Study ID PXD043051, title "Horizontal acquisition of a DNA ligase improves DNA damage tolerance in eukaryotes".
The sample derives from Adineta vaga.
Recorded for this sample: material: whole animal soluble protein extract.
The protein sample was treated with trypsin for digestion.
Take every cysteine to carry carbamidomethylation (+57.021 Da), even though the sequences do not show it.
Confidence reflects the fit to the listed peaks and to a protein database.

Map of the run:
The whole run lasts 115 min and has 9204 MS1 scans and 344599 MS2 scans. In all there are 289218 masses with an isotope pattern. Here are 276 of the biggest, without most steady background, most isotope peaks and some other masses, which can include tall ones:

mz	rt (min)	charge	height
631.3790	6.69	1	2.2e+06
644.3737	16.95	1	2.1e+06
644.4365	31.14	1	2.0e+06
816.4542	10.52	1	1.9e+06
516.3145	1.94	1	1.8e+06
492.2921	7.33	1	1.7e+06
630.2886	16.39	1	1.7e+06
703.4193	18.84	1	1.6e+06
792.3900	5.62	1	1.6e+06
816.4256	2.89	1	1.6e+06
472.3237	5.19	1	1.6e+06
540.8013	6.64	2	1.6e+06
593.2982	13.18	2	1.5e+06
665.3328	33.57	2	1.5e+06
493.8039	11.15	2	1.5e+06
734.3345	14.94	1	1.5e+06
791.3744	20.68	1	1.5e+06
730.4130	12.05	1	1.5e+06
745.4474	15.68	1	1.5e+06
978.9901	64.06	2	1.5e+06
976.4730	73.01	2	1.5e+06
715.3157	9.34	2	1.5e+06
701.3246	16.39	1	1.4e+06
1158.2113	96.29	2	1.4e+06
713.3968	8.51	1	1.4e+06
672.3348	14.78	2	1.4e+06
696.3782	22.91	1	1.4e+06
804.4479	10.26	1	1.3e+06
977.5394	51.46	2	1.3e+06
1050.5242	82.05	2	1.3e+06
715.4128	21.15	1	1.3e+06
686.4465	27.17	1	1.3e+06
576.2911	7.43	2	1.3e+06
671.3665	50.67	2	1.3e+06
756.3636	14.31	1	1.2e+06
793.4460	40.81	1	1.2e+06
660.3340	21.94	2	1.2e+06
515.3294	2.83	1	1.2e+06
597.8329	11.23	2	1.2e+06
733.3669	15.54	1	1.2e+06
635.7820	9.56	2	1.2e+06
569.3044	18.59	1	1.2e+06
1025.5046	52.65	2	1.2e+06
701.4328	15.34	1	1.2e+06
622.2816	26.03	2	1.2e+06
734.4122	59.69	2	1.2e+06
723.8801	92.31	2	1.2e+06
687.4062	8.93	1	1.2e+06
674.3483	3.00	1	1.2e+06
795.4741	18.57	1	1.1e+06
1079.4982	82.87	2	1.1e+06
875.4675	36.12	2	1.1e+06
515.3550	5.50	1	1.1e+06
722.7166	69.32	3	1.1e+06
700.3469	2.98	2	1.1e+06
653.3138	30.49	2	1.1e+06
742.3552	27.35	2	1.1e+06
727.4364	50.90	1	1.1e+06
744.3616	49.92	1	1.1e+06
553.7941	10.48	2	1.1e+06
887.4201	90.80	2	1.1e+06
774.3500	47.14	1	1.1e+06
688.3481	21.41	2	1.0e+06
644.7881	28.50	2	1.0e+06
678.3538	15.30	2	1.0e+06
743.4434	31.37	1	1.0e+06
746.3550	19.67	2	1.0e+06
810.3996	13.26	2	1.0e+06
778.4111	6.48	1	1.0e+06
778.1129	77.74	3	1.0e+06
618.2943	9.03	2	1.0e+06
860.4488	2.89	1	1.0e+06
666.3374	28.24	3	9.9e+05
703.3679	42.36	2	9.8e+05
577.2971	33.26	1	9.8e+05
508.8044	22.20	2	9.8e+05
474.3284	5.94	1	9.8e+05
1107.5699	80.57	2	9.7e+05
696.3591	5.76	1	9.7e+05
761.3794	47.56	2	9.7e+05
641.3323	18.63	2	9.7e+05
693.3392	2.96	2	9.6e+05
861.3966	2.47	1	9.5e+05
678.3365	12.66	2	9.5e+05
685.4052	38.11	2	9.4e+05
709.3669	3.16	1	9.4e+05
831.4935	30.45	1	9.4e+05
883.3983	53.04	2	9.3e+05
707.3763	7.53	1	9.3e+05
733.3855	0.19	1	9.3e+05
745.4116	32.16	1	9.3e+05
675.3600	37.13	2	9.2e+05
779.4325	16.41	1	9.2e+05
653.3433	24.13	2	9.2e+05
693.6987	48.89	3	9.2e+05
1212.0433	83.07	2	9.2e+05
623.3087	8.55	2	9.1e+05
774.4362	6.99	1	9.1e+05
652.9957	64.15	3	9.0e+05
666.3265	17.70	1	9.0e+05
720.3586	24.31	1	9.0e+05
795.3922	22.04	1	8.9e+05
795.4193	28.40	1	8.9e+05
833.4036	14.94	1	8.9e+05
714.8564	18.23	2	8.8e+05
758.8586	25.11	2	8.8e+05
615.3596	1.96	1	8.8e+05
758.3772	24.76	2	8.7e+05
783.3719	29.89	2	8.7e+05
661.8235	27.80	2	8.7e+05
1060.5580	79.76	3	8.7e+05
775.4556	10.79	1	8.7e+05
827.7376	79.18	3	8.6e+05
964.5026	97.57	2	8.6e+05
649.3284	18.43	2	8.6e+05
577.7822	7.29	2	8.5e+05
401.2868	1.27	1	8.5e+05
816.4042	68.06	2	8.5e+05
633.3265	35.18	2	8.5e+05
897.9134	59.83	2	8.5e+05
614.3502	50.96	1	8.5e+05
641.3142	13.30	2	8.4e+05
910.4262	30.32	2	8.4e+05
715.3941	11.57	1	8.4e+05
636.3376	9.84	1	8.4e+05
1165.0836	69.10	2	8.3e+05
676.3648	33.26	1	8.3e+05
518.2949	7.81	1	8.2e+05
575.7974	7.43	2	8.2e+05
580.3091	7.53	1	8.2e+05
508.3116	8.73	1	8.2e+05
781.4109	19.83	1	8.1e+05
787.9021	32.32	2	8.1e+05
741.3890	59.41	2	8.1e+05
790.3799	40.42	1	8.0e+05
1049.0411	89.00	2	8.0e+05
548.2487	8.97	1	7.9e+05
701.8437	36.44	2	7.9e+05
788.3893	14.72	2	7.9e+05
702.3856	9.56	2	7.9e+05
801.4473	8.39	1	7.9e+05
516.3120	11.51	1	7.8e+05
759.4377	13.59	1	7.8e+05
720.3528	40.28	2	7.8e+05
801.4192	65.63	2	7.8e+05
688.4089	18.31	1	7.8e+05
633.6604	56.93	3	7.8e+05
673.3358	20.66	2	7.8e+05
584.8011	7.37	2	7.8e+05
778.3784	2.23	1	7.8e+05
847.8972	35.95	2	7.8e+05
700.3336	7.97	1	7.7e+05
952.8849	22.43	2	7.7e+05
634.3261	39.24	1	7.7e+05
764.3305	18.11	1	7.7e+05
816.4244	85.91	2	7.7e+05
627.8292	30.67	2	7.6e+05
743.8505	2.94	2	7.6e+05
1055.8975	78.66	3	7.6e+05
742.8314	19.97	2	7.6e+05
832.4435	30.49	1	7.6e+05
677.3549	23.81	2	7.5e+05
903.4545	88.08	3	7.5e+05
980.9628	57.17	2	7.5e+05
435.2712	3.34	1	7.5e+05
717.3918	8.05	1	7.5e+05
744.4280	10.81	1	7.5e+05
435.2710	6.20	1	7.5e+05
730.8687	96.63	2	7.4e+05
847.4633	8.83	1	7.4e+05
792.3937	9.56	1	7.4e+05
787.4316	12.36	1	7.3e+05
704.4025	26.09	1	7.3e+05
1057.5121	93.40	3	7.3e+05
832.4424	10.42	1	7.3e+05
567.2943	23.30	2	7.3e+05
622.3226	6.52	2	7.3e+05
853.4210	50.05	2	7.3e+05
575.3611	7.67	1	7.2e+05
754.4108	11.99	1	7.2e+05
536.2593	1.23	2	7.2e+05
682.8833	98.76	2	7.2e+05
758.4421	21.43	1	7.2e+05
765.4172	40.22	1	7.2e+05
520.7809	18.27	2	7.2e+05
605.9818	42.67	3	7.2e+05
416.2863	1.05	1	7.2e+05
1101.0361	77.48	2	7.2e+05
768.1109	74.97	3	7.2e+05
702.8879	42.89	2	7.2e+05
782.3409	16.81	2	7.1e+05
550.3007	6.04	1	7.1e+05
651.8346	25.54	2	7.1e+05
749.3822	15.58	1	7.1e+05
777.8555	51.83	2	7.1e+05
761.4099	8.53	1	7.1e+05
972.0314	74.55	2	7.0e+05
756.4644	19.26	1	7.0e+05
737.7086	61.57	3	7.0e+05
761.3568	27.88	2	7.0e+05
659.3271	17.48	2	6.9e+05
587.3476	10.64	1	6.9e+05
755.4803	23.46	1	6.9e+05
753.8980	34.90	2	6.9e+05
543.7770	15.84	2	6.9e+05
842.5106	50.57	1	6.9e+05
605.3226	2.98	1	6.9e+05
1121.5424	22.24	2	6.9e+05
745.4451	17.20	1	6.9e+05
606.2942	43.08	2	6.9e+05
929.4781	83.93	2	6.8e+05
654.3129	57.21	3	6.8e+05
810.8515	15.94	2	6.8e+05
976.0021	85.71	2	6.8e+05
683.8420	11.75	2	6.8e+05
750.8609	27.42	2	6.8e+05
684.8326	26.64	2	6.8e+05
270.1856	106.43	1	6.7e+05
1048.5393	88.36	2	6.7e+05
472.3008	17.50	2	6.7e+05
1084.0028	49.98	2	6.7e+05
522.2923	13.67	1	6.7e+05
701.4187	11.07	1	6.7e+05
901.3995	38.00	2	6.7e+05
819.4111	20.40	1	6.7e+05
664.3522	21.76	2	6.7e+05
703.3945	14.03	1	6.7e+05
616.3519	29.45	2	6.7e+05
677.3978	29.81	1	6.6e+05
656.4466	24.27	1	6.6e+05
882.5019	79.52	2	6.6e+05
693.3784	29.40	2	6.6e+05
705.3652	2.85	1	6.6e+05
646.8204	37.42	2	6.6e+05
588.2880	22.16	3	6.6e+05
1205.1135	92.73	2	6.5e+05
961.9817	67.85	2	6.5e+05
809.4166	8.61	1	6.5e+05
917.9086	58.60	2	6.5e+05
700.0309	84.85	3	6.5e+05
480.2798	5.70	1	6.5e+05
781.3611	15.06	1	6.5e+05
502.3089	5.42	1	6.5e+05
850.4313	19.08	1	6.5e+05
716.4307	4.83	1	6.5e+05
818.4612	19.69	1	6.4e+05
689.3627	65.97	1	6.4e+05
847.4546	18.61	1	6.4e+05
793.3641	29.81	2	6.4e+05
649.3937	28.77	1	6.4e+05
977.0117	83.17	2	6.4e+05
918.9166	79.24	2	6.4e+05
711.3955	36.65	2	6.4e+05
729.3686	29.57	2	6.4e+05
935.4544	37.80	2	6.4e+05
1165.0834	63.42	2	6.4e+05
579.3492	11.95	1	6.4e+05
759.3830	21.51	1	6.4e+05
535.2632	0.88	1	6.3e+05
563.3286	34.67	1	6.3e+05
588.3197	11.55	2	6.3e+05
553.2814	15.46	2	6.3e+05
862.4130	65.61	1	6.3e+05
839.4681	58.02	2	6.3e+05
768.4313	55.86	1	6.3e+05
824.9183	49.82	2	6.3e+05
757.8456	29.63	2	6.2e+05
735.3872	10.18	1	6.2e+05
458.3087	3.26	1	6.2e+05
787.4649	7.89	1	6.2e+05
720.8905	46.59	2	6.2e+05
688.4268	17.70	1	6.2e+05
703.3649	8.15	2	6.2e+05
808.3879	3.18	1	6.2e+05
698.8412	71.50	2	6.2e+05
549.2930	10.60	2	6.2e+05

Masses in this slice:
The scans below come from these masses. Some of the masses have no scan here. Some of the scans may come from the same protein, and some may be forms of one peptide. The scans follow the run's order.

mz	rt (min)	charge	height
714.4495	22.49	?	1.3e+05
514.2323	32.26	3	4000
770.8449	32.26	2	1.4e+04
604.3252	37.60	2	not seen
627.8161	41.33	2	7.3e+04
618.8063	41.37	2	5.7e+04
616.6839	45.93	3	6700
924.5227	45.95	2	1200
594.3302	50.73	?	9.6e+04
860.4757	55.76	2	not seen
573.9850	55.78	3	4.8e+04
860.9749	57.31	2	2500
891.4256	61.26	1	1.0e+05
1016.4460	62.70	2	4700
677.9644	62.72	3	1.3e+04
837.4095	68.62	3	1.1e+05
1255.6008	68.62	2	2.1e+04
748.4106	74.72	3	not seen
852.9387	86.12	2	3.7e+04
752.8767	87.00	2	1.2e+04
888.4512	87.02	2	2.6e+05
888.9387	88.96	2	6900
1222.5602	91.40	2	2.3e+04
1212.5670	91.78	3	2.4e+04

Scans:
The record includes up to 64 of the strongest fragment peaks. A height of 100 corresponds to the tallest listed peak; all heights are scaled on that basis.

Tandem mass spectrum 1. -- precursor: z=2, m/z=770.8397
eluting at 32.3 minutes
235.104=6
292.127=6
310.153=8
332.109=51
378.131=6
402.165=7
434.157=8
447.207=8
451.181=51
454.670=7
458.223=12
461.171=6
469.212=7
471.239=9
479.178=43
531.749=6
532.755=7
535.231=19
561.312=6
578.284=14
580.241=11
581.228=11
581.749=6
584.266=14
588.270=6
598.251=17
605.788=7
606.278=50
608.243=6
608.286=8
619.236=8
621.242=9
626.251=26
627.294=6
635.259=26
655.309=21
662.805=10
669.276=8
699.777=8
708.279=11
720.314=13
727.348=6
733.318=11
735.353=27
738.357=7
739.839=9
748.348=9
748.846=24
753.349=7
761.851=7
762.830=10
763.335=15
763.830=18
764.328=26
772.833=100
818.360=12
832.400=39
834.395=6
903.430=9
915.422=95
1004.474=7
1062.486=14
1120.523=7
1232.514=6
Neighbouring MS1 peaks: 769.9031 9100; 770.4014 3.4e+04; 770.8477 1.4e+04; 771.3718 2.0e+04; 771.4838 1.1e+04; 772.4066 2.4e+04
Peak labels: 310.153 is y3 | 332.109 is b3 | 378.131 is DDF internal | 447.207 is y4 | 451.181 is a4 | 458.223 is y8^2 | 461.171 is b4-18 | 479.178 is b4 | 531.749 is y9^2 | 584.266 is y5 | 598.251 is a5 | 606.278 is PYAHH internal | 608.243 is b5-18 | 626.251 is b5 | 655.309 is y6 | 662.805 is y11^2 | 720.314 is y12^2 | 733.318 is b12^2 | 818.360 is y7 | 915.422 is y8 | 1062.486 is y9
Sequences that fit:
1. TDDFFPYAHHPHG - 99%

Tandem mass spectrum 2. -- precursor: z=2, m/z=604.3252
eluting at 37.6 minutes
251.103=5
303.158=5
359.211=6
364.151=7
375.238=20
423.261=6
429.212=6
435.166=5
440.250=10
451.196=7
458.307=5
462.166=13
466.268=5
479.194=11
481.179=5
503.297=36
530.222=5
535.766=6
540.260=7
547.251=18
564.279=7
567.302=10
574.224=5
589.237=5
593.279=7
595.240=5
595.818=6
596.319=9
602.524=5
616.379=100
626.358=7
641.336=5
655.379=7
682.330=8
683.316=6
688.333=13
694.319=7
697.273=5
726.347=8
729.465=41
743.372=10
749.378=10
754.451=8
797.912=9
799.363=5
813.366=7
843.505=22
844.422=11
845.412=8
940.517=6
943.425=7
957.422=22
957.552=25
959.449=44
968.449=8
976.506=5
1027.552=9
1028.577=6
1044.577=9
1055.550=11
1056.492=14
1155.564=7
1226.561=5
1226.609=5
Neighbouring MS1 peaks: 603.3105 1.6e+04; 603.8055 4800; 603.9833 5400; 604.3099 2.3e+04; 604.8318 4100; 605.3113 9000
Peak labels: 251.103 is b2 | 375.238 is y3 | 429.212 is SNNI internal | 451.196 is a4 | 462.166 is b4-17 | 479.194 is b4 | 503.297 is y4 | 595.818 is precursor-17^2 | 616.379 is y5 | 688.333 is b6-17 | 729.465 is y6 | 843.505 is y7 | 940.517 is y8-17 | 957.552 is y8 | 1027.552 is y9-17 | 1044.577 is y9
Sequences that fit:
1. YSNNILQVTR - 99%
Probably co-isolated: SKPSIAAVVGSMDAHPSR, 3+, precursor 603.98. Ions: 567.302 is y5 | 655.379 is b7 | 682.330 is y6 | 754.451 is b8 | 813.366 is y7 | 957.422 is y9 | 1056.492 is y10 | 1155.564 is y11

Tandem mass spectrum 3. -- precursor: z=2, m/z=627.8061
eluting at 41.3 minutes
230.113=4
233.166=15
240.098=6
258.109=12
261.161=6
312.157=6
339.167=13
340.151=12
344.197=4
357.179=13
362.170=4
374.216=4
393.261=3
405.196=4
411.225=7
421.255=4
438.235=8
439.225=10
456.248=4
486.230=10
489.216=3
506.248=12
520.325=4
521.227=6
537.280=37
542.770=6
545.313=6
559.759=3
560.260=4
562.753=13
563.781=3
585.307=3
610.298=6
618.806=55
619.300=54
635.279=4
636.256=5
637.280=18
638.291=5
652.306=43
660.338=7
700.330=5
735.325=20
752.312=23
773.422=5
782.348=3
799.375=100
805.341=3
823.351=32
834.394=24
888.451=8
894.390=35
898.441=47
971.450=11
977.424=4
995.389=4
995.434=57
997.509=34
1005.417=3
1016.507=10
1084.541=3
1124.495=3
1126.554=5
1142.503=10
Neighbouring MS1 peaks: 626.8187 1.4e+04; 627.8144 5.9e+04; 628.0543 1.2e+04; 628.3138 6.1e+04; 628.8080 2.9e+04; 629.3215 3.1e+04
Peak labels: 230.113 is a2 | 240.098 is b2-18 | 258.109 is b2 | 339.167 is b3-18 | 340.151 is b3-17 | 357.179 is b3 | 362.170 is VFD internal | 374.216 is y3 | 438.235 is b4-18 | 456.248 is b4 | 537.280 is y4 | 563.781 is y9^2 | 585.307 is b5-18 | 618.806 is precursor-18^2 | 619.300 is precursor-17^2 | 635.279 is y5-17 | 652.306 is y5 | 700.330 is b6-18 | 782.348 is y6-17 | 799.375 is y6 | 898.441 is y7 | 997.509 is y8 | 1126.554 is y9
Sequences that fit:
1. QEVVFDYAQR - 99%

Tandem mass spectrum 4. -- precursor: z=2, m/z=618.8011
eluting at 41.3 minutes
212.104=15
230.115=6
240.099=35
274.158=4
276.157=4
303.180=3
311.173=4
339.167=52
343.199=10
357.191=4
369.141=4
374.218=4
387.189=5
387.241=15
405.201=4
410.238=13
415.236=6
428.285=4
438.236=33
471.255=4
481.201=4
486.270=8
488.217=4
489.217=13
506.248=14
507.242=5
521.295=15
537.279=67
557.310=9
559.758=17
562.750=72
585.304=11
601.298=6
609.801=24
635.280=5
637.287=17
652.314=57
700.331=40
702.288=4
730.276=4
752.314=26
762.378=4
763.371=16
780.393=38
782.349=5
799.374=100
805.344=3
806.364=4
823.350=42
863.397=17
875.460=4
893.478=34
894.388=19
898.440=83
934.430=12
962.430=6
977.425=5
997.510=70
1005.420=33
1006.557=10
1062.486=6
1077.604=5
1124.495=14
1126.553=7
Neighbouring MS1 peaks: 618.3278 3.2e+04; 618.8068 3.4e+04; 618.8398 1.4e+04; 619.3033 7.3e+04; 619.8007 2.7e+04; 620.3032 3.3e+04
Against scan 3, the neutral mass is about 18.01 Da lighter. Recurring here: scan 3's y3, y4, y5, y6, y7 and y8. Moved by the same mass: scan 3's b2 to 240.099, b3 to 339.167, b4 to 438.236.
Peak labels: 212.104 is a2 | 240.099 is b2 | 303.180 is y2 | 311.173 is a3 | 339.167 is b3 | 357.191 is y3-17 | 374.218 is y3 | 410.238 is a4 | 438.236 is b4 | 537.279 is y4 | 557.310 is a5 | 585.304 is b5 | 609.801 is precursor-18^2 | 635.280 is y5-17 | 652.314 is y5 | 700.331 is b6 | 782.349 is y6-17 | 799.374 is y6 | 863.397 is b7 | 898.440 is y7 | 934.430 is b8 | 997.510 is y8 | 1062.486 is b9
Sequences that fit:
1. QE(-h2o)VVFDYAQR - 75%

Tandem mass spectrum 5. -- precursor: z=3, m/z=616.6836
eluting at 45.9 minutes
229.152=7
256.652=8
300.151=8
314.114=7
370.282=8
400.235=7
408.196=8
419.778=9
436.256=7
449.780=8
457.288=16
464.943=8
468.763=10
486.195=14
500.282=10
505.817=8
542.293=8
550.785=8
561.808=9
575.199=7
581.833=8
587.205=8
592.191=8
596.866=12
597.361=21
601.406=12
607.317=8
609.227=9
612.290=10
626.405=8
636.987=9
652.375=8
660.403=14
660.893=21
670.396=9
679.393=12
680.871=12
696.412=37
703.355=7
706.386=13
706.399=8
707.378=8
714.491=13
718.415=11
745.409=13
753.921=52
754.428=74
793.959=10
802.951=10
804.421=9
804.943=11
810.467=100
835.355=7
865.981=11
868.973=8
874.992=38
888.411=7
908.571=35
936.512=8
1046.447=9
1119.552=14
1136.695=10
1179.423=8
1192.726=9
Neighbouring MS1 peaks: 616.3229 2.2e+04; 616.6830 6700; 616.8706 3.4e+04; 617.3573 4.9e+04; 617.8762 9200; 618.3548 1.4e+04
Peak labels: 370.282 is y3-18 | 596.866 is y11^2 | 601.406 is y5 | 652.375 is y12-17^2 | 660.893 is y12^2 | 696.412 is y13^2 | 714.491 is y6 | 745.409 is y14-17^2 | 753.921 is y14^2 | 754.428 is y14^2 M+1 | 810.467 is y15^2 | 865.981 is y16-18^2 | 874.992 is y16^2 | 908.571 is y8 | 1192.726 is y11
Sequences that fit:
1. VEIDAQGNLGHIVNIKK - 99%

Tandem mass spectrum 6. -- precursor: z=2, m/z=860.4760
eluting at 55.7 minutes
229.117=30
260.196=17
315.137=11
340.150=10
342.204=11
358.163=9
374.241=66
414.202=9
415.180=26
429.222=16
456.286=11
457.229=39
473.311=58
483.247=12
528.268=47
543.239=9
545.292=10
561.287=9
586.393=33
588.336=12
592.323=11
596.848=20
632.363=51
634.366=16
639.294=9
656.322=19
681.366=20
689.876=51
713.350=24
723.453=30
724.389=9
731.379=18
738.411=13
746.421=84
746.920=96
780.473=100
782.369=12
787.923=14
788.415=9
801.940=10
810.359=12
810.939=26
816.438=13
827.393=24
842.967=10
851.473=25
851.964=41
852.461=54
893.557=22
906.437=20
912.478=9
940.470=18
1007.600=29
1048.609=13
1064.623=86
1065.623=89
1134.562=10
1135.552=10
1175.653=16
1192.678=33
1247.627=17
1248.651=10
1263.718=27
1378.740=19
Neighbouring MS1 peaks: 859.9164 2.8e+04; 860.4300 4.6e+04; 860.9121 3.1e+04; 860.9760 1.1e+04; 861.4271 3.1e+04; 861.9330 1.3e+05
Relative to scan 5, the neutral mass is about 128.09 Da lighter. Shifted by that mass, divided by the ion's charge: that scan's y5 to 473.311 (y4 here), y6 to 586.393 (y5 here), y8 to 780.473 (y7 here), y11 to 1064.623 (y10 here), y12^2 to 596.848 (y11^2 here).
Peak labels: 229.117 is b2 | 260.196 is y2 | 340.150 is EID-18 internal | 342.204 is b3 | 358.163 is EID internal | 374.241 is y3 | 456.286 is y4-17 | 457.229 is b4 | 473.311 is y4 | 528.268 is b5 | 586.393 is y5 | 588.336 is y11-17^2 | 596.848 is y11^2 | 632.363 is y12^2 | 639.294 is b6-17 | 656.322 is b6 | 681.366 is y13-17^2 | 689.876 is y13^2 | 713.350 is b7 | 723.453 is y6 | 746.421 is y14^2 | 746.920 is y14^2 M+1 | 780.473 is y7 | 801.940 is y15-18^2 | 810.359 is b8-17 | 810.939 is y15^2 | 827.393 is b8 | 851.473 is precursor-18^2 | 851.964 is precursor-17^2 | 852.461 is precursor-17^2 M+1 | 893.557 is y8 | 912.478 is a9 | 940.470 is b9 | 1007.600 is y9 | 1064.623 is y10 | 1065.623 is y10 M+1 | 1134.562 is b11 | 1175.653 is y11-17 | 1192.678 is y11 | 1247.627 is b12 | 1263.718 is y12 | 1378.740 is y13
Sequences that fit:
1. VEIDAQGNLGHIVNIK - 99%

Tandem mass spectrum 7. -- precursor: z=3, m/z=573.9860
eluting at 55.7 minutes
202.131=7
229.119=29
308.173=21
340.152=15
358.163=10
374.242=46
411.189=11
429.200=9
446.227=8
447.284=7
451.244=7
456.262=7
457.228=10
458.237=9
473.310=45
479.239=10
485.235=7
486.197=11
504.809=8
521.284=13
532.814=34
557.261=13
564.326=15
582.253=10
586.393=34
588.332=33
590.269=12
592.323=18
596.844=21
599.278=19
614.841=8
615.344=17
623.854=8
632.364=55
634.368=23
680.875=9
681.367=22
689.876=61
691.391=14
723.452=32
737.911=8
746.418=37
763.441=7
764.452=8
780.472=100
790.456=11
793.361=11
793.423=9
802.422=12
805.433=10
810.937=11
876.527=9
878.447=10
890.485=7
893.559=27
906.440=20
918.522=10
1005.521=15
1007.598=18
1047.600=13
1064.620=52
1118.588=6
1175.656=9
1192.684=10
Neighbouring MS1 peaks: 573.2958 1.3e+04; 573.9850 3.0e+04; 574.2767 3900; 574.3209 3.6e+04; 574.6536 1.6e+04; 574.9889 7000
Same neutral mass as scan 6, at another charge and at about the same time. The peaks in common include that scan's y9, y10, y11, y11^2, y12^2, y13^2, y14^2 and y15^2.
Peak labels: 229.119 is b2 | 308.173 is LGH internal | 340.152 is EID-18 internal | 358.163 is EID internal | 374.242 is y3 | 429.200 is EIDA internal | 447.284 is y8^2 | 457.228 is b4 | 473.310 is y4 | 532.814 is y10^2 | 586.393 is y5 | 588.332 is y11-17^2 | 596.844 is y11^2 | 623.854 is y12-17^2 | 632.364 is y12^2 | 680.875 is y13-18^2 | 681.367 is y13-17^2 | 689.876 is y13^2 | 723.452 is y6 | 737.911 is y14-17^2 | 746.418 is y14^2 | 763.441 is y7-17 | 780.472 is y7 | 802.422 is y15-17^2 | 810.937 is y15^2 | 876.527 is y8-17 | 893.559 is y8 | 1007.598 is y9 | 1047.600 is y10-17 | 1064.620 is y10 | 1175.656 is y11-17 | 1192.684 is y11
Sequences that fit:
1. VEIDAQGNLGHIVNIK - 99%

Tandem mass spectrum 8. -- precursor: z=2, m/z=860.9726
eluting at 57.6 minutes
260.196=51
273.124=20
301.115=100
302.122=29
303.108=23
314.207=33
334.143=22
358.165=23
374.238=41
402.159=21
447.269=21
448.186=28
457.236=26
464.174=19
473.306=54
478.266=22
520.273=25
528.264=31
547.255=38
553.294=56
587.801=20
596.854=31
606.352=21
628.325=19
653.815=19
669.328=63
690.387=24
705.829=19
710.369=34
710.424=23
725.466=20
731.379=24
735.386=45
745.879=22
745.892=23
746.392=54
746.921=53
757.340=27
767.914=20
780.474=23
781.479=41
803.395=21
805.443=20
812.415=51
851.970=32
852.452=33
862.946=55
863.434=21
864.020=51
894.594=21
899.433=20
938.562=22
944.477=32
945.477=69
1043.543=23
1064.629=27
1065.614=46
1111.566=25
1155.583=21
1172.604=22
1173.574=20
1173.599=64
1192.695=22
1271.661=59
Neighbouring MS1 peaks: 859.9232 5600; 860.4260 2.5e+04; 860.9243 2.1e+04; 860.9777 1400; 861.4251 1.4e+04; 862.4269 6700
Peak labels: 260.196 is y2 | 314.207 is a3 | 374.238 is y3 | 457.236 is b4 | 473.306 is y4 | 528.264 is b5 | 596.854 is y11^2 | 780.474 is y7 | 781.479 is y7 M+1 | 851.970 is precursor-17^2 | 1064.629 is y10 | 1192.695 is y11
Sequences that fit:
1. VEIDAQGNLGHIVNIK selected as M+1 - 30%
2. VEIDAQGN(deam)LGHIVNIK - 30%
3. VEIDAQ(deam)GNLGHIVNIK - 20%

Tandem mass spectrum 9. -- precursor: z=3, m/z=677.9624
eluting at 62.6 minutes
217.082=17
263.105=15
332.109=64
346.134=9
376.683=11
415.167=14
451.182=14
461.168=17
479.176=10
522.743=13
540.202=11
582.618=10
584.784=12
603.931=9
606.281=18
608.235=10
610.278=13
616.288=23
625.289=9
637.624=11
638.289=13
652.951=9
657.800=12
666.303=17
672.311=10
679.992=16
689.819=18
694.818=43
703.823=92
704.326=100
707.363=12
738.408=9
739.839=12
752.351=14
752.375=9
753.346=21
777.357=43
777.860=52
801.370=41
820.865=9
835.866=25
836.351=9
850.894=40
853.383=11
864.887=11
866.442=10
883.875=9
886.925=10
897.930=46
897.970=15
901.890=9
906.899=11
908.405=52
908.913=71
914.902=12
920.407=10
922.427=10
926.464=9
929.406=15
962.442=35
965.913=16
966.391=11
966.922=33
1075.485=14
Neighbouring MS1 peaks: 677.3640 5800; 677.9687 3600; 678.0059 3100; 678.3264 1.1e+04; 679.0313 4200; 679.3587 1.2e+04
Relative to scan 1, the neutral mass is about 491.20 Da heavier. The peaks in common include scan 1's b3 and b4. Moved by the same mass, divided by the ion's charge: that scan's y3 to 801.370 (y7 here), y5 to 1075.485 (y9 here), y8^2 to 703.823 (y12^2 here), y9^2 to 777.357 (y13^2 here), y11^2 to 908.405 (y15^2 here).
Peak labels: 217.082 is b2 | 263.105 is DF internal | 332.109 is b3 | 451.182 is a4 | 461.168 is b4-18 | 479.176 is b4 | 606.281 is PYAHH internal | 608.235 is b5-18 | 625.289 is PHGFW internal | 694.818 is y12-18^2 | 703.823 is y12^2 | 704.326 is y12^2 M+1 | 777.357 is y13^2 | 777.860 is y13^2 M+1 | 801.370 is y7 | 850.894 is y14^2 | 908.405 is y15^2 | 908.913 is y15^2 M+1 | 965.913 is y16^2 | 1075.485 is y9
Sequences that fit:
1. TDDFFPYAHHPHGFWTG - 99%

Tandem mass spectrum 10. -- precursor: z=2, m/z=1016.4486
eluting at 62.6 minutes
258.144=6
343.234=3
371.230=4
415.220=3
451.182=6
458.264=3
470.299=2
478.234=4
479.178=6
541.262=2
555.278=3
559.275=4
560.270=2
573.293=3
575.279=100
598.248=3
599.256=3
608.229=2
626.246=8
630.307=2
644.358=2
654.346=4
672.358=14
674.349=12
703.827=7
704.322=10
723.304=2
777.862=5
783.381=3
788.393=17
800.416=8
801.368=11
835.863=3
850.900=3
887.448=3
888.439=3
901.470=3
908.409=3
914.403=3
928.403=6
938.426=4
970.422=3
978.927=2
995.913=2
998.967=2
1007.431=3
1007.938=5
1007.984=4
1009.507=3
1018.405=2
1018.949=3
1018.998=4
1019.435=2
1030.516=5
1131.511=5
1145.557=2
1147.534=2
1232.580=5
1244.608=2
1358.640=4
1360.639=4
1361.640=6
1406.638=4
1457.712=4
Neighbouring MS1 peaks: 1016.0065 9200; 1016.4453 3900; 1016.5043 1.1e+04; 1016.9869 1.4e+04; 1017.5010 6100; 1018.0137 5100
Same neutral mass as scan 9, in a different charge state and at about the same time. Recurring here: scan 9's b4, y7, y12^2, y14^2 and y15^2.
Peak labels: 451.182 is a4 | 479.178 is b4 | 598.248 is a5 | 608.229 is b5-18 | 626.246 is b5 | 703.827 is y12^2 | 704.322 is y6 | 723.304 is b6 | 801.368 is y7 | 850.900 is y14^2 | 908.409 is y15^2 | 928.403 is b15^2 | 938.426 is y8 | 978.927 is b16^2 | 1007.431 is precursor-18^2 | 1007.938 is precursor-17^2 | 1406.638 is y12
Sequences that fit:
1. TDDFFPYAHHPHGFWTG - 99%

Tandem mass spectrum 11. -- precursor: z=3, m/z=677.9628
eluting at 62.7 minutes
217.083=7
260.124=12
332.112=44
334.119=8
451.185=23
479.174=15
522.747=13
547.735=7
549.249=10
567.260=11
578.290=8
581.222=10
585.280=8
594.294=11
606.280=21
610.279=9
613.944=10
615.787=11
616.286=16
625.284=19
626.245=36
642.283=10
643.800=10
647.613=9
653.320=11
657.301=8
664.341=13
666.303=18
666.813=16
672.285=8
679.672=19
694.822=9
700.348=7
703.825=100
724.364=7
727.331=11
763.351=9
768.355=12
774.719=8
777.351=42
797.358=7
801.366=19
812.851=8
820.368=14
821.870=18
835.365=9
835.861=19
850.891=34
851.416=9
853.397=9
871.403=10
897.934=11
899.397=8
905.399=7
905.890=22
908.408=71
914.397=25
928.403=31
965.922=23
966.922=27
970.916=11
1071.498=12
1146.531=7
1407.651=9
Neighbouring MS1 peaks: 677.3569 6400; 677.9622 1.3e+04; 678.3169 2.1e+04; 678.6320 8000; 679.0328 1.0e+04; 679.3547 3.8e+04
Same precursor as scan 9 and at about the same time. Shared peaks include scan 9's b3, b4, y7, y12^2, y13^2, y14^2, y15^2 and y16^2.
Peak labels: 217.083 is b2 | 332.112 is b3 | 451.185 is a4 | 479.174 is b4 | 547.735 is b9^2 | 549.249 is y5-18 | 567.260 is y5 | 606.280 is PYAHH internal | 626.245 is b5 | 672.285 is precursor-17^3 | 694.822 is y12-18^2 | 703.825 is y12^2 | 768.355 is y13-18^2 | 777.351 is y13^2 | 801.366 is y7 | 835.365 is b14^2 | 850.891 is y14^2 | 899.397 is y15-18^2 | 908.408 is y15^2 | 928.403 is b15^2 | 965.922 is y16^2 | 1146.531 is y10
Sequences that fit:
1. TDDFFPYAHHPHGFWTG - 99%

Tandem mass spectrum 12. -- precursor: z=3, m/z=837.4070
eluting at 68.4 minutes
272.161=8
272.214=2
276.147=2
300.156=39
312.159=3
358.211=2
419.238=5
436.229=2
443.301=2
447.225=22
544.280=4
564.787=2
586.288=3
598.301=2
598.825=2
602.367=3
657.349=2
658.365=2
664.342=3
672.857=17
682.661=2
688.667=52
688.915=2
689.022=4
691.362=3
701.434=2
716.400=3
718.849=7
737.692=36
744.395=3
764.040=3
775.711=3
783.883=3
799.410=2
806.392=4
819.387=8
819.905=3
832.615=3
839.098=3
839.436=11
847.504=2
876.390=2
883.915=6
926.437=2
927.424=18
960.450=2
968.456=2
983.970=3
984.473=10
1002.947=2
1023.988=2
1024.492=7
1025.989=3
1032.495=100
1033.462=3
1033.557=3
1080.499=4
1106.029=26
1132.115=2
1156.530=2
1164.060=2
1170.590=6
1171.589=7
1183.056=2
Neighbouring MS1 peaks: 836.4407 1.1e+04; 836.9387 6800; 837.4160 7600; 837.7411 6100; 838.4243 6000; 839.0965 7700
Peak labels: 544.280 is b5 | 657.349 is b6 | 691.362 is y7 | 716.400 is a7 | 744.395 is b7 | 783.883 is y15^2 | 806.392 is y8 | 819.387 is y16^2 | 883.915 is y17^2 | 926.437 is y9-17 | 927.424 is y18^2 | 983.970 is y19^2 | 1024.492 is y20-18^2 | 1080.499 is y10
Sequences that fit:
1. N(-nh3)SIFVLSEAMGVAQHHDAVSGTEK - 35%

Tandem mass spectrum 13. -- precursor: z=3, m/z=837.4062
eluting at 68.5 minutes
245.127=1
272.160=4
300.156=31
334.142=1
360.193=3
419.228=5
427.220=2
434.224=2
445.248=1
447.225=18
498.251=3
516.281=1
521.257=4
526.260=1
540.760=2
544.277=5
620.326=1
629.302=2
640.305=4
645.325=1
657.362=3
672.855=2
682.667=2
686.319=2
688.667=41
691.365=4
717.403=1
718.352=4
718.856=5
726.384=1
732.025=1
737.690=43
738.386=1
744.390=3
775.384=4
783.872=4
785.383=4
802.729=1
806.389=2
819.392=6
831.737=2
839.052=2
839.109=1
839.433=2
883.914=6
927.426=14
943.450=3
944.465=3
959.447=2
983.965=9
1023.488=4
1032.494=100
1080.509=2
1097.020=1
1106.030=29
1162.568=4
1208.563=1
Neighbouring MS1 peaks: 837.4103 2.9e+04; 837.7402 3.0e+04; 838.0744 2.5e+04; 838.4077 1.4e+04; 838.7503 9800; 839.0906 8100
Peak labels: 434.224 is y4 | 516.281 is a5 | 521.257 is y5 | 526.260 is b5-18 | 540.760 is y10^2 | 544.277 is b5 | 620.326 is y6 | 640.305 is y12^2 | 657.362 is b6 | 691.365 is y7 | 718.352 is y14^2 | 718.856 is y14^2 M+1 | 726.384 is b7-18 | 744.390 is b7 | 775.384 is b15-18^2 | 783.872 is y15^2 | 806.389 is y8 | 819.392 is y16^2 | 831.737 is precursor-17^3 | 883.914 is y17^2 | 927.426 is y18^2 | 943.450 is y9 | 944.465 is b9 | 983.965 is y19^2 | 1080.509 is y10 | 1208.563 is y11
Sequences that fit:
1. N(-nh3)SIFVLSEAMGVAQHHDAVSGTEK - 70%

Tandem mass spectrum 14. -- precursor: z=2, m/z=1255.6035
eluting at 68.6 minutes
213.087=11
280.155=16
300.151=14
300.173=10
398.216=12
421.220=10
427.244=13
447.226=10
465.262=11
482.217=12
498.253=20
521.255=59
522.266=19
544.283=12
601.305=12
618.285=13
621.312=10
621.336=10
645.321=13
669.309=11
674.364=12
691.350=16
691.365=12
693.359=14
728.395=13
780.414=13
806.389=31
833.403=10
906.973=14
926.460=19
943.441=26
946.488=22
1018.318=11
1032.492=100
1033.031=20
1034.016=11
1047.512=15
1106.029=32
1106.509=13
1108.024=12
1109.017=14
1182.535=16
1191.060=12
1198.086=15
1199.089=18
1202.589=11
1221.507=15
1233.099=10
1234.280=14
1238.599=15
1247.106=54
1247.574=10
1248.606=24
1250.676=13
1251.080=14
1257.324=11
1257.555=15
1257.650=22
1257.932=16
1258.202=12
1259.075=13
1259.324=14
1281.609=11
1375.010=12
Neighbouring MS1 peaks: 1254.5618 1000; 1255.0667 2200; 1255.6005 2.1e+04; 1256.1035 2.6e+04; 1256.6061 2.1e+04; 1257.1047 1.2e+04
Peak labels: 521.255 is y5 | 544.283 is b5 | 691.365 is y7 | 806.389 is y8 | 926.460 is b9-18 | 943.441 is y9 | 1109.017 is b22-18^2 | 1182.535 is b23^2 | 1198.086 is y23-18^2 | 1247.106 is precursor-17^2
Sequences that fit:
1. N(-nh3)SIFVLSEAMGVAQHHDAVSGTEK - 30%
2. NSIFVLSEAMGVAQ(-nh3)HHDAVSGTEK - 5%

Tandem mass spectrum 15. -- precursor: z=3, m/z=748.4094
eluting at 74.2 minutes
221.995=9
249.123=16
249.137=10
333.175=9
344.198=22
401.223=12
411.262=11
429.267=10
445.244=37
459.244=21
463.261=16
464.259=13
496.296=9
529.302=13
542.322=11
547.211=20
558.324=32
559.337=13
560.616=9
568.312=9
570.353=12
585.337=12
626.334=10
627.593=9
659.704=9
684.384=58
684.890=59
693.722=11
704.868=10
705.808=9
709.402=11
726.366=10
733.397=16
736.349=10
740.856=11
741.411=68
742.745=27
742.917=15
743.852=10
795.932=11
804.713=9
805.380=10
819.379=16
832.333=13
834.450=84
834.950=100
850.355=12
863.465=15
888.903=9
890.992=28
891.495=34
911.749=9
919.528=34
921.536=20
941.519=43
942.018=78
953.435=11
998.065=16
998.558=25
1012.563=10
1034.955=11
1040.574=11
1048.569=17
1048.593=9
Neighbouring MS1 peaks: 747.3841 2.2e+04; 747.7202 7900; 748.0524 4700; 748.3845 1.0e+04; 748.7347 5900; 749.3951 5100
Peak labels: 249.123 is b2 | 344.198 is b3-18 | 401.223 is TLW internal | 445.244 is b4-18 | 459.244 is y3 | 463.261 is b4 | 558.324 is b5-18 | 585.337 is y9^2 | 684.384 is y11^2 | 684.890 is y11^2 M+1 | 741.411 is y12^2 | 742.745 is precursor-17^3 | 834.450 is y13^2 | 834.950 is y13^2 M+1 | 890.992 is y14^2 | 891.495 is y14^2 M+1 | 941.519 is y15^2 | 942.018 is y15^2 M+1 | 998.065 is y16^2 | 998.558 is y16^2 M+1 | 1048.569 is y17^2
Sequences that fit:
1. FTLTLWNPTTQP(ox)VLRHFR - 45%
2. FTLTLWNPTTQPVLRH(ox)FR - 20%
3. FTLTLWNP(ox)TTQPVLRHFR - 5%

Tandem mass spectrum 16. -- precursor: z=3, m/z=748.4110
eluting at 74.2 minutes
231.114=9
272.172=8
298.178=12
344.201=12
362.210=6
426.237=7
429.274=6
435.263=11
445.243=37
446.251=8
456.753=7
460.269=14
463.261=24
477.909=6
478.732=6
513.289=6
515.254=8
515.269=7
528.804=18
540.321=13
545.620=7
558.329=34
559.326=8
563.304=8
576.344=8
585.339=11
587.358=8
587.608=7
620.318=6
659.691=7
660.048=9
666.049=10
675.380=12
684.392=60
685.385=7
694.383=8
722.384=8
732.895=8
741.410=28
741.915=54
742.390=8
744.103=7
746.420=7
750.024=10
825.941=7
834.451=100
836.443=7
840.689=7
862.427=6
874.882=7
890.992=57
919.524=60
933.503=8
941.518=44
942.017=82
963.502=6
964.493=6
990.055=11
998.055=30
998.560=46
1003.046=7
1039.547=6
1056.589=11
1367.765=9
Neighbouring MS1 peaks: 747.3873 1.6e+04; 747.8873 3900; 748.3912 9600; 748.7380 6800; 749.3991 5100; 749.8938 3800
Peak labels: 231.114 is b2-18 | 344.201 is b3-18 | 362.210 is b3 | 426.237 is TQPV internal | 429.274 is TLTL internal | 435.263 is a4 | 445.243 is b4-18 | 463.261 is b4 | 515.269 is TLWN internal | 558.329 is b5-18 | 576.344 is b5 | 585.339 is y9^2 | 675.380 is y11-18^2 | 684.392 is y11^2 | 732.895 is y12-17^2 | 741.410 is y12^2 | 825.941 is y13-17^2 | 834.451 is y13^2 | 890.992 is y14^2 | 941.518 is y15^2 | 942.017 is y15^2 M+1 | 998.055 is y16^2 | 998.560 is y16^2 M+1 | 1367.765 is y11
Sequences that fit:
1. FTLTLWNPTTQPVLRH(ox)FR - 15%
2. FTLTLWNPTTQP(ox)VLRHFR - 15%

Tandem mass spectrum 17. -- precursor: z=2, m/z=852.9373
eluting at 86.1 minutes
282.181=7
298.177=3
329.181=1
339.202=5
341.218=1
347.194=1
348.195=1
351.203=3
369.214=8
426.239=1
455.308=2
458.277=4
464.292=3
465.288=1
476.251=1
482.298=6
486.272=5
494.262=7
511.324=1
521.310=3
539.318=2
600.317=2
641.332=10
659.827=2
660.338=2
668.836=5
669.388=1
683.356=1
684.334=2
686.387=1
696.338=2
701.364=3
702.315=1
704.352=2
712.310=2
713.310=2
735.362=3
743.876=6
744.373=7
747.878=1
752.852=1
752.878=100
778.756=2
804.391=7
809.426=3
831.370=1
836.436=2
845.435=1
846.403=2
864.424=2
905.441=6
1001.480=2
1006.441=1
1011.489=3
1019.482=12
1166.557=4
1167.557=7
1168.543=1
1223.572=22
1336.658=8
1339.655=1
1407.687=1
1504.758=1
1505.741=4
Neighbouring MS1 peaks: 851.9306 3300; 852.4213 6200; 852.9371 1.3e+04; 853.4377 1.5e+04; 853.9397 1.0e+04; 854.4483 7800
Peak labels: 282.181 is LPA internal | 298.177 is b3 | 329.181 is y3-18 | 339.202 is PALG internal | 341.218 is a4 | 347.194 is y3 | 351.203 is b4-18 | 369.214 is b4 | 464.292 is b5-18 | 476.251 is y4-18 | 482.298 is b5 | 486.272 is PALGF internal | 494.262 is y4 | 511.324 is a6 | 521.310 is b6-18 | 539.318 is b6 | 600.317 is PALGFN internal | 641.332 is y5 | 659.827 is y11-18^2 | 668.836 is y11^2 | 686.387 is b7 | 704.352 is y12^2 | 743.876 is y13-18^2 | 744.373 is y13-17^2 | 752.878 is y13^2 | 804.391 is y6 | 809.426 is y14^2 | 905.441 is y7 | 1001.480 is y8-18 | 1019.482 is y8 | 1166.557 is y9 | 1223.572 is y10 | 1336.658 is y11 | 1407.687 is y12 | 1504.758 is y13
Sequences that fit:
1. SLPALGFNTYFFEAK - 99%

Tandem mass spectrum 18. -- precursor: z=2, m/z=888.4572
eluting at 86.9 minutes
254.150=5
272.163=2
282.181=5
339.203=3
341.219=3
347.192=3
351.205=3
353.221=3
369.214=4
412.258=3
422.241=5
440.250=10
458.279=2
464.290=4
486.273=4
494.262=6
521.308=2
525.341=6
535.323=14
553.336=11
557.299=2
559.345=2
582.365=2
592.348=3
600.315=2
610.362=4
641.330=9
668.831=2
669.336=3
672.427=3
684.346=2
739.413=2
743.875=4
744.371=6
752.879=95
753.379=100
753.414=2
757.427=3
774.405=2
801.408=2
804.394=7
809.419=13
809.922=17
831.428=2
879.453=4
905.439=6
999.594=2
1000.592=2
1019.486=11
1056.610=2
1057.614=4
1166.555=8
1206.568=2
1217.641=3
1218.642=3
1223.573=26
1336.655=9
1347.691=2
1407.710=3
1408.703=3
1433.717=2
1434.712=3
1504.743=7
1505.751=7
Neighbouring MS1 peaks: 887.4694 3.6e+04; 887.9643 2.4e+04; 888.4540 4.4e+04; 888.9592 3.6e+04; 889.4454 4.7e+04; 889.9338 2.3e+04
Relative to scan 17, this peptide measures about 71.04 Da heavier. Shared peaks include scan 17's y9, y10, y11, y11^2, y12, y13, y13^2 and y14^2. Shifted by that mass: that scan's b3 to 369.214 (b4 here), b4 to 440.250 (b5 here), b5 to 553.336 (b6 here), b6 to 610.362 (b7 here), b7 to 757.427 (b8 here).
Peak labels: 254.150 is b3-18 | 272.163 is b3 | 282.181 is LPA internal | 339.203 is PALG internal | 341.219 is a4 | 347.192 is y3 | 351.205 is b4-18 | 369.214 is b4 | 412.258 is a5 | 422.241 is b5-18 | 440.250 is b5 | 486.273 is PALGF internal | 494.262 is y4 | 525.341 is a6 | 535.323 is b6-18 | 553.336 is b6 | 582.365 is a7 | 592.348 is b7-18 | 600.315 is PALGFN internal | 610.362 is b7 | 641.330 is y5 | 668.831 is y11^2 | 669.336 is y11^2 M+1 | 739.413 is b8-18 | 743.875 is y13-18^2 | 744.371 is y13-17^2 | 752.879 is y13^2 | 753.379 is y13^2 M+1 | 757.427 is b8 | 804.394 is y6 | 809.419 is y14^2 | 809.922 is y14^2 M+1 | 879.453 is precursor-18^2 | 905.439 is y7 | 1019.486 is y8 | 1166.555 is y9 | 1223.573 is y10 | 1336.655 is y11 | 1407.710 is y12 | 1408.703 is y12 M+1 | 1504.743 is y13 | 1505.751 is y13 M+1
Sequences that fit:
1. ASLPALGFNTYFFEAK - 99%

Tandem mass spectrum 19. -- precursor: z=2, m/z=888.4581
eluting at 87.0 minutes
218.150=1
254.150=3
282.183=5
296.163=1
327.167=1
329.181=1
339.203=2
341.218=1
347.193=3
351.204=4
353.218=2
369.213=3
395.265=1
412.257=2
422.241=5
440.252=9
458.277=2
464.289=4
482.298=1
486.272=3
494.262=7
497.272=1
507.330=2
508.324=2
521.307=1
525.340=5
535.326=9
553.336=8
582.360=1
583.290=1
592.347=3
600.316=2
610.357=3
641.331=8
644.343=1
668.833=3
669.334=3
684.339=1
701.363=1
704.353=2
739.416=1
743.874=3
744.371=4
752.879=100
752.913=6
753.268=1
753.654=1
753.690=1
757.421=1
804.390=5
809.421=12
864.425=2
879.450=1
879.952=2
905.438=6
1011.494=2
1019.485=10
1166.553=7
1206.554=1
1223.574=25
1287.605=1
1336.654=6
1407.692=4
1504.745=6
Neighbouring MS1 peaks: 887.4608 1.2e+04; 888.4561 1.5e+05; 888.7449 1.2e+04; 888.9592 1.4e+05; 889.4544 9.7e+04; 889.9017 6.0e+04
Same precursor as scan 18 and at about the same time. Shared peaks include that scan's y9, y10, y11, y11^2, y12, y13, y13^2 and y14^2.
Peak labels: 218.150 is y2 | 254.150 is b3-18 | 282.183 is LPA internal | 329.181 is y3-18 | 339.203 is PALG internal | 341.218 is a4 | 347.193 is y3 | 351.204 is b4-18 | 369.213 is b4 | 395.265 is LPAL internal | 412.257 is a5 | 422.241 is b5-18 | 440.252 is b5 | 486.272 is PALGF internal | 494.262 is y4 | 525.340 is a6 | 535.326 is b6-18 | 553.336 is b6 | 582.360 is a7 | 592.347 is b7-18 | 600.316 is PALGFN internal | 610.357 is b7 | 641.331 is y5 | 668.833 is y11^2 | 669.334 is y11^2 M+1 | 704.353 is y12^2 | 739.416 is b8-18 | 743.874 is y13-18^2 | 744.371 is y13-17^2 | 752.879 is y13^2 | 757.421 is b8 | 804.390 is y6 | 809.421 is y14^2 | 879.450 is precursor-18^2 | 905.438 is y7 | 1019.485 is y8 | 1166.553 is y9 | 1206.554 is y10-17 | 1223.574 is y10 | 1336.654 is y11 | 1407.692 is y12 | 1504.745 is y13
Sequences that fit:
1. ASLPALGFNTYFFEAK - 99%

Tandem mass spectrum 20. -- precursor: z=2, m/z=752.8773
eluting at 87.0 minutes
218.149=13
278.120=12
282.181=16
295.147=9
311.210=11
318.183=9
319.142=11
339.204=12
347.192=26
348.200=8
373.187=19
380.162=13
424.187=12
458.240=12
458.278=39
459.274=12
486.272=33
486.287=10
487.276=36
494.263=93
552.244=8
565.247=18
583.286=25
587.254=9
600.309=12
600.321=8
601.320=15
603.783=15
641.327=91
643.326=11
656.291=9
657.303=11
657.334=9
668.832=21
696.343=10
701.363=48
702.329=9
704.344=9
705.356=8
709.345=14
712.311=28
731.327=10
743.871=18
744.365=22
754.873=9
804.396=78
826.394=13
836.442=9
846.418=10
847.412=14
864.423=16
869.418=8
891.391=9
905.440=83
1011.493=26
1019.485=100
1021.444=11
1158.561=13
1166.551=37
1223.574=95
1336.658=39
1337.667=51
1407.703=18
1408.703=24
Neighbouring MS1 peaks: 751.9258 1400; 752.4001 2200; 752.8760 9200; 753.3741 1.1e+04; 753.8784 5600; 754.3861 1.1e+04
Relative to scan 17, the neutral mass is about 200.12 Da lighter. Recurring here: that scan's y7, y8, y9, y10, y11, y11^2, y12 and y12^2. Moved by the same mass: that scan's b5 to 282.181 (b3 here), b6 to 339.204 (b4 here), b7 to 486.272 (b5 here).
Peak labels: 218.149 is y2 | 282.181 is b3 | 295.147 is FF internal | 311.210 is a4 | 318.183 is LGF internal | 319.142 is GFN internal | 339.204 is b4 | 347.192 is y3 | 424.187 is FFE internal | 458.278 is a5 | 486.272 is b5 | 494.263 is y4 | 583.286 is b6-17 | 587.254 is YFFE internal | 600.309 is b6 | 603.783 is y10-17^2 | 641.327 is y5 | 668.832 is y11^2 | 701.363 is b7 | 704.344 is y12^2 | 743.871 is precursor-18^2 | 744.365 is precursor-17^2 | 804.396 is y6 | 846.418 is b8-18 | 864.423 is b8 | 905.440 is y7 | 1011.493 is b9 | 1019.485 is y8 | 1158.561 is b10 | 1166.551 is y9 | 1223.574 is y10 | 1336.658 is y11 | 1337.667 is y11 M+1 | 1407.703 is y12 | 1408.703 is y12 M+1
Sequences that fit:
1. PALGFNTYFFEAK - 99%

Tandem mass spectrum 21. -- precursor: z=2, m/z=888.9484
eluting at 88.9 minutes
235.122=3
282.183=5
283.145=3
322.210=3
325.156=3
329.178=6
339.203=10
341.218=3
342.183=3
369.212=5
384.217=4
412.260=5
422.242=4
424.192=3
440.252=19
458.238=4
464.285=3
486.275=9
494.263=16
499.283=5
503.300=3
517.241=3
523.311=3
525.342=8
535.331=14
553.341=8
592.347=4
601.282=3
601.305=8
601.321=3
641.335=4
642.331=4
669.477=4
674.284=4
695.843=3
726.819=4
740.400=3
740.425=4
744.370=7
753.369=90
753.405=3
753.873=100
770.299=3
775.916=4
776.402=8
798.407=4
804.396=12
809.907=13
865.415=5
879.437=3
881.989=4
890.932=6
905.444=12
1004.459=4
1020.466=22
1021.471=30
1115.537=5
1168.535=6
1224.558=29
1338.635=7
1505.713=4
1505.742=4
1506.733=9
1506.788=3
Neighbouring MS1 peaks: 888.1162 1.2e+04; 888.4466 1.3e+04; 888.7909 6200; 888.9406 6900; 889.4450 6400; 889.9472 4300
Relative to scan 19, this peptide measures about 0.98 Da heavier. Shared peaks include that scan's b4, b5, b6, y4, y5, y6 and y7. Moved by the same mass, divided by the ion's charge: scan 19's y8 to 1020.466, y10 to 1224.558, y13 to 1505.742, y13^2 to 753.369, y14^2 to 809.907.
Peak labels: 282.183 is LPA internal | 329.178 is y3-18 | 339.203 is PALG internal | 341.218 is a4 | 369.212 is b4 | 412.260 is a5 | 422.242 is b5-18 | 440.252 is b5 | 486.275 is PALGF internal | 494.263 is y4 | 525.342 is a6 | 535.331 is b6-18 | 553.341 is b6 | 592.347 is b7-18 | 601.305 is PALGFN(deam) internal | 641.335 is y5 | 695.843 is y12-18^2 | 744.370 is y13-18^2 | 753.369 is y13^2 | 753.873 is y13^2 M+1 | 804.396 is y6 | 809.907 is y14^2 | 905.444 is y7 | 1020.466 is y8 | 1224.558 is y10 | 1505.742 is y13
Sequences that fit:
1. ASLPALGFN(deam)TYFFEAK - 99%

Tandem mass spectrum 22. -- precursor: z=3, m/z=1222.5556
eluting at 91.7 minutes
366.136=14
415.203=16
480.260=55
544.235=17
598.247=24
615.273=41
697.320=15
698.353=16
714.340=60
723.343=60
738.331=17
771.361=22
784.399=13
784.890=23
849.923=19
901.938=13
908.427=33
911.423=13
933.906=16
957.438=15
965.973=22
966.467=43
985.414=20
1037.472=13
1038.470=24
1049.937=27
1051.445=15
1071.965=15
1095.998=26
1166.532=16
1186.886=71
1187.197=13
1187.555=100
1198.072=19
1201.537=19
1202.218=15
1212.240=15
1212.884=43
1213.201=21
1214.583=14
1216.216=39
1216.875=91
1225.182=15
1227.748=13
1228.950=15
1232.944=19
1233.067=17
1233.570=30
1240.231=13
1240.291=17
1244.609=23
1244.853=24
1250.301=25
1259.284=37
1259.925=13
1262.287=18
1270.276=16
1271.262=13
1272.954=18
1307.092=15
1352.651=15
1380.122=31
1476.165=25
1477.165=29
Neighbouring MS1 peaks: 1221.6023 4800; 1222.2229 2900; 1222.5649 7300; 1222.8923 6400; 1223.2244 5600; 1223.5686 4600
Peak labels: none made
Sequences that fit: not identified

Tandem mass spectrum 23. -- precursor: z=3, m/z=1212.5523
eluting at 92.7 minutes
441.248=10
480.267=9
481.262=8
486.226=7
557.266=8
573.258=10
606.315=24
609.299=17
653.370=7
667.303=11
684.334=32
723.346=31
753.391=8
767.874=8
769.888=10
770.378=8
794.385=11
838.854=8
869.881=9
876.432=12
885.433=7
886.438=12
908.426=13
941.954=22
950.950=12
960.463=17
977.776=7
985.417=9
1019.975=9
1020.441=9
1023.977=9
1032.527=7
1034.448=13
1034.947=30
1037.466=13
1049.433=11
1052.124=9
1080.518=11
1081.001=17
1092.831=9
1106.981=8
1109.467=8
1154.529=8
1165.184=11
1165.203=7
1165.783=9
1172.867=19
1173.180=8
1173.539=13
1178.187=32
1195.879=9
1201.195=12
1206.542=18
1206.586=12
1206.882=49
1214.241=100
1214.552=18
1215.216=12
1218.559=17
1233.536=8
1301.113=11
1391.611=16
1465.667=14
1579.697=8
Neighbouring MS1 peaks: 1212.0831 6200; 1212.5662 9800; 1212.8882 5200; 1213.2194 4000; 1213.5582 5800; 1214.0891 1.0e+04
Peak labels: 480.267 is y3 | 609.299 is y4 | 667.303 is b7-18 | 723.346 is y5 | 769.888 is b15^2 | 794.385 is y6 | 908.426 is y7 | 1020.441 is y8-17 | 1037.466 is y8 | 1049.433 is y17^2 | 1081.001 is b21^2 | 1154.529 is b22^2 | 1165.184 is y30^3 | 1206.542 is precursor-18^3 | 1206.882 is precursor-17^3 | 1218.559 is b23^2
Sequences that fit:
1. AAQDEAVGFATNHIIMTMGSDFQYENANEWFK - 85%

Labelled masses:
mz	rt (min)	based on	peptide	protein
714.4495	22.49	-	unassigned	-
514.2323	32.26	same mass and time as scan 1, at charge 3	TDDFFPYAHHPHG	Alpha-mannosidase (A0A814VM81)
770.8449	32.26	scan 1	TDDFFPYAHHPHG	Alpha-mannosidase (A0A814VM81)
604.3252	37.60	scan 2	YSNNILQVTR	Alpha-mannosidase (A0A814VM81)
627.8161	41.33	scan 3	QEVVFDYAQR	Alpha-mannosidase (A0A814VM81)
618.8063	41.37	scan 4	QE(-h2o)VVFDYAQR (uncertain)	Alpha-mannosidase (A0A814VM81), if the peptide is right
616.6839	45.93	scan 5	VEIDAQGNLGHIVNIKK	Alpha-mannosidase (A0A814VM81)
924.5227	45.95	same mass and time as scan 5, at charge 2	VEIDAQGNLGHIVNIKK	Alpha-mannosidase (A0A814VM81)
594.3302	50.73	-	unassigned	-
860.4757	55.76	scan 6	VEIDAQGNLGHIVNIK	Alpha-mannosidase (A0A814VM81)
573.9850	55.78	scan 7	VEIDAQGNLGHIVNIK	Alpha-mannosidase (A0A814VM81)
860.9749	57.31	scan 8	VEIDAQGNLGHIVNIK selected as M+1 (modification uncertain)	Alpha-mannosidase (A0A814VM81)
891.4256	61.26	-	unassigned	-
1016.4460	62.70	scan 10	TDDFFPYAHHPHGFWTG	Alpha-mannosidase (A0A814VM81)
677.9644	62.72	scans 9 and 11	TDDFFPYAHHPHGFWTG	Alpha-mannosidase (A0A814VM81)
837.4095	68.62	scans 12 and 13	N(-nh3)SIFVLSEAMGVAQHHDAVSGTEK (uncertain)	Alpha-mannosidase (A0A814VM81), if the peptide is right
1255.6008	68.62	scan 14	N(-nh3)SIFVLSEAMGVAQHHDAVSGTEK (only a guess)	Alpha-mannosidase (A0A814VM81), if the peptide is right
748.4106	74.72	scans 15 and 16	FTLTLWNPTTQP(ox)VLRHFR (only a guess)	Alpha-mannosidase (A0A814VM81), if the peptide is right
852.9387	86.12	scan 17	SLPALGFNTYFFEAK	Alpha-mannosidase (A0A814VM81)
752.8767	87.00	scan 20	PALGFNTYFFEAK	Alpha-mannosidase (A0A814VM81)
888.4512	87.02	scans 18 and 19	ASLPALGFNTYFFEAK	Alpha-mannosidase (A0A814VM81)
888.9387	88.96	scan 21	ASLPALGFN(deam)TYFFEAK	Alpha-mannosidase (A0A814VM81)
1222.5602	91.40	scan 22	unassigned	-
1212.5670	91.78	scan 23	AAQDEAVGFATNHIIMTMGSDFQYENANEWFK	Alpha-mannosidase (A0A814VM81)

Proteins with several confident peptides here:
- Scans 1, 2, 3, 5, 6, 7, 8, 9, 10, 11, 17, 18, 19, 20, 21 and 23: 10 peptides of Alpha-mannosidase (VCS650_LOCUS24993, A0A814VM81, Adineta steineri). These scans cover residues 276-307, 351-367, 381-390, 426-435, 550-565 and 592-608 of its 989 residues. Scans 4, 12, 13, 14, 15 and 16 may belong here too.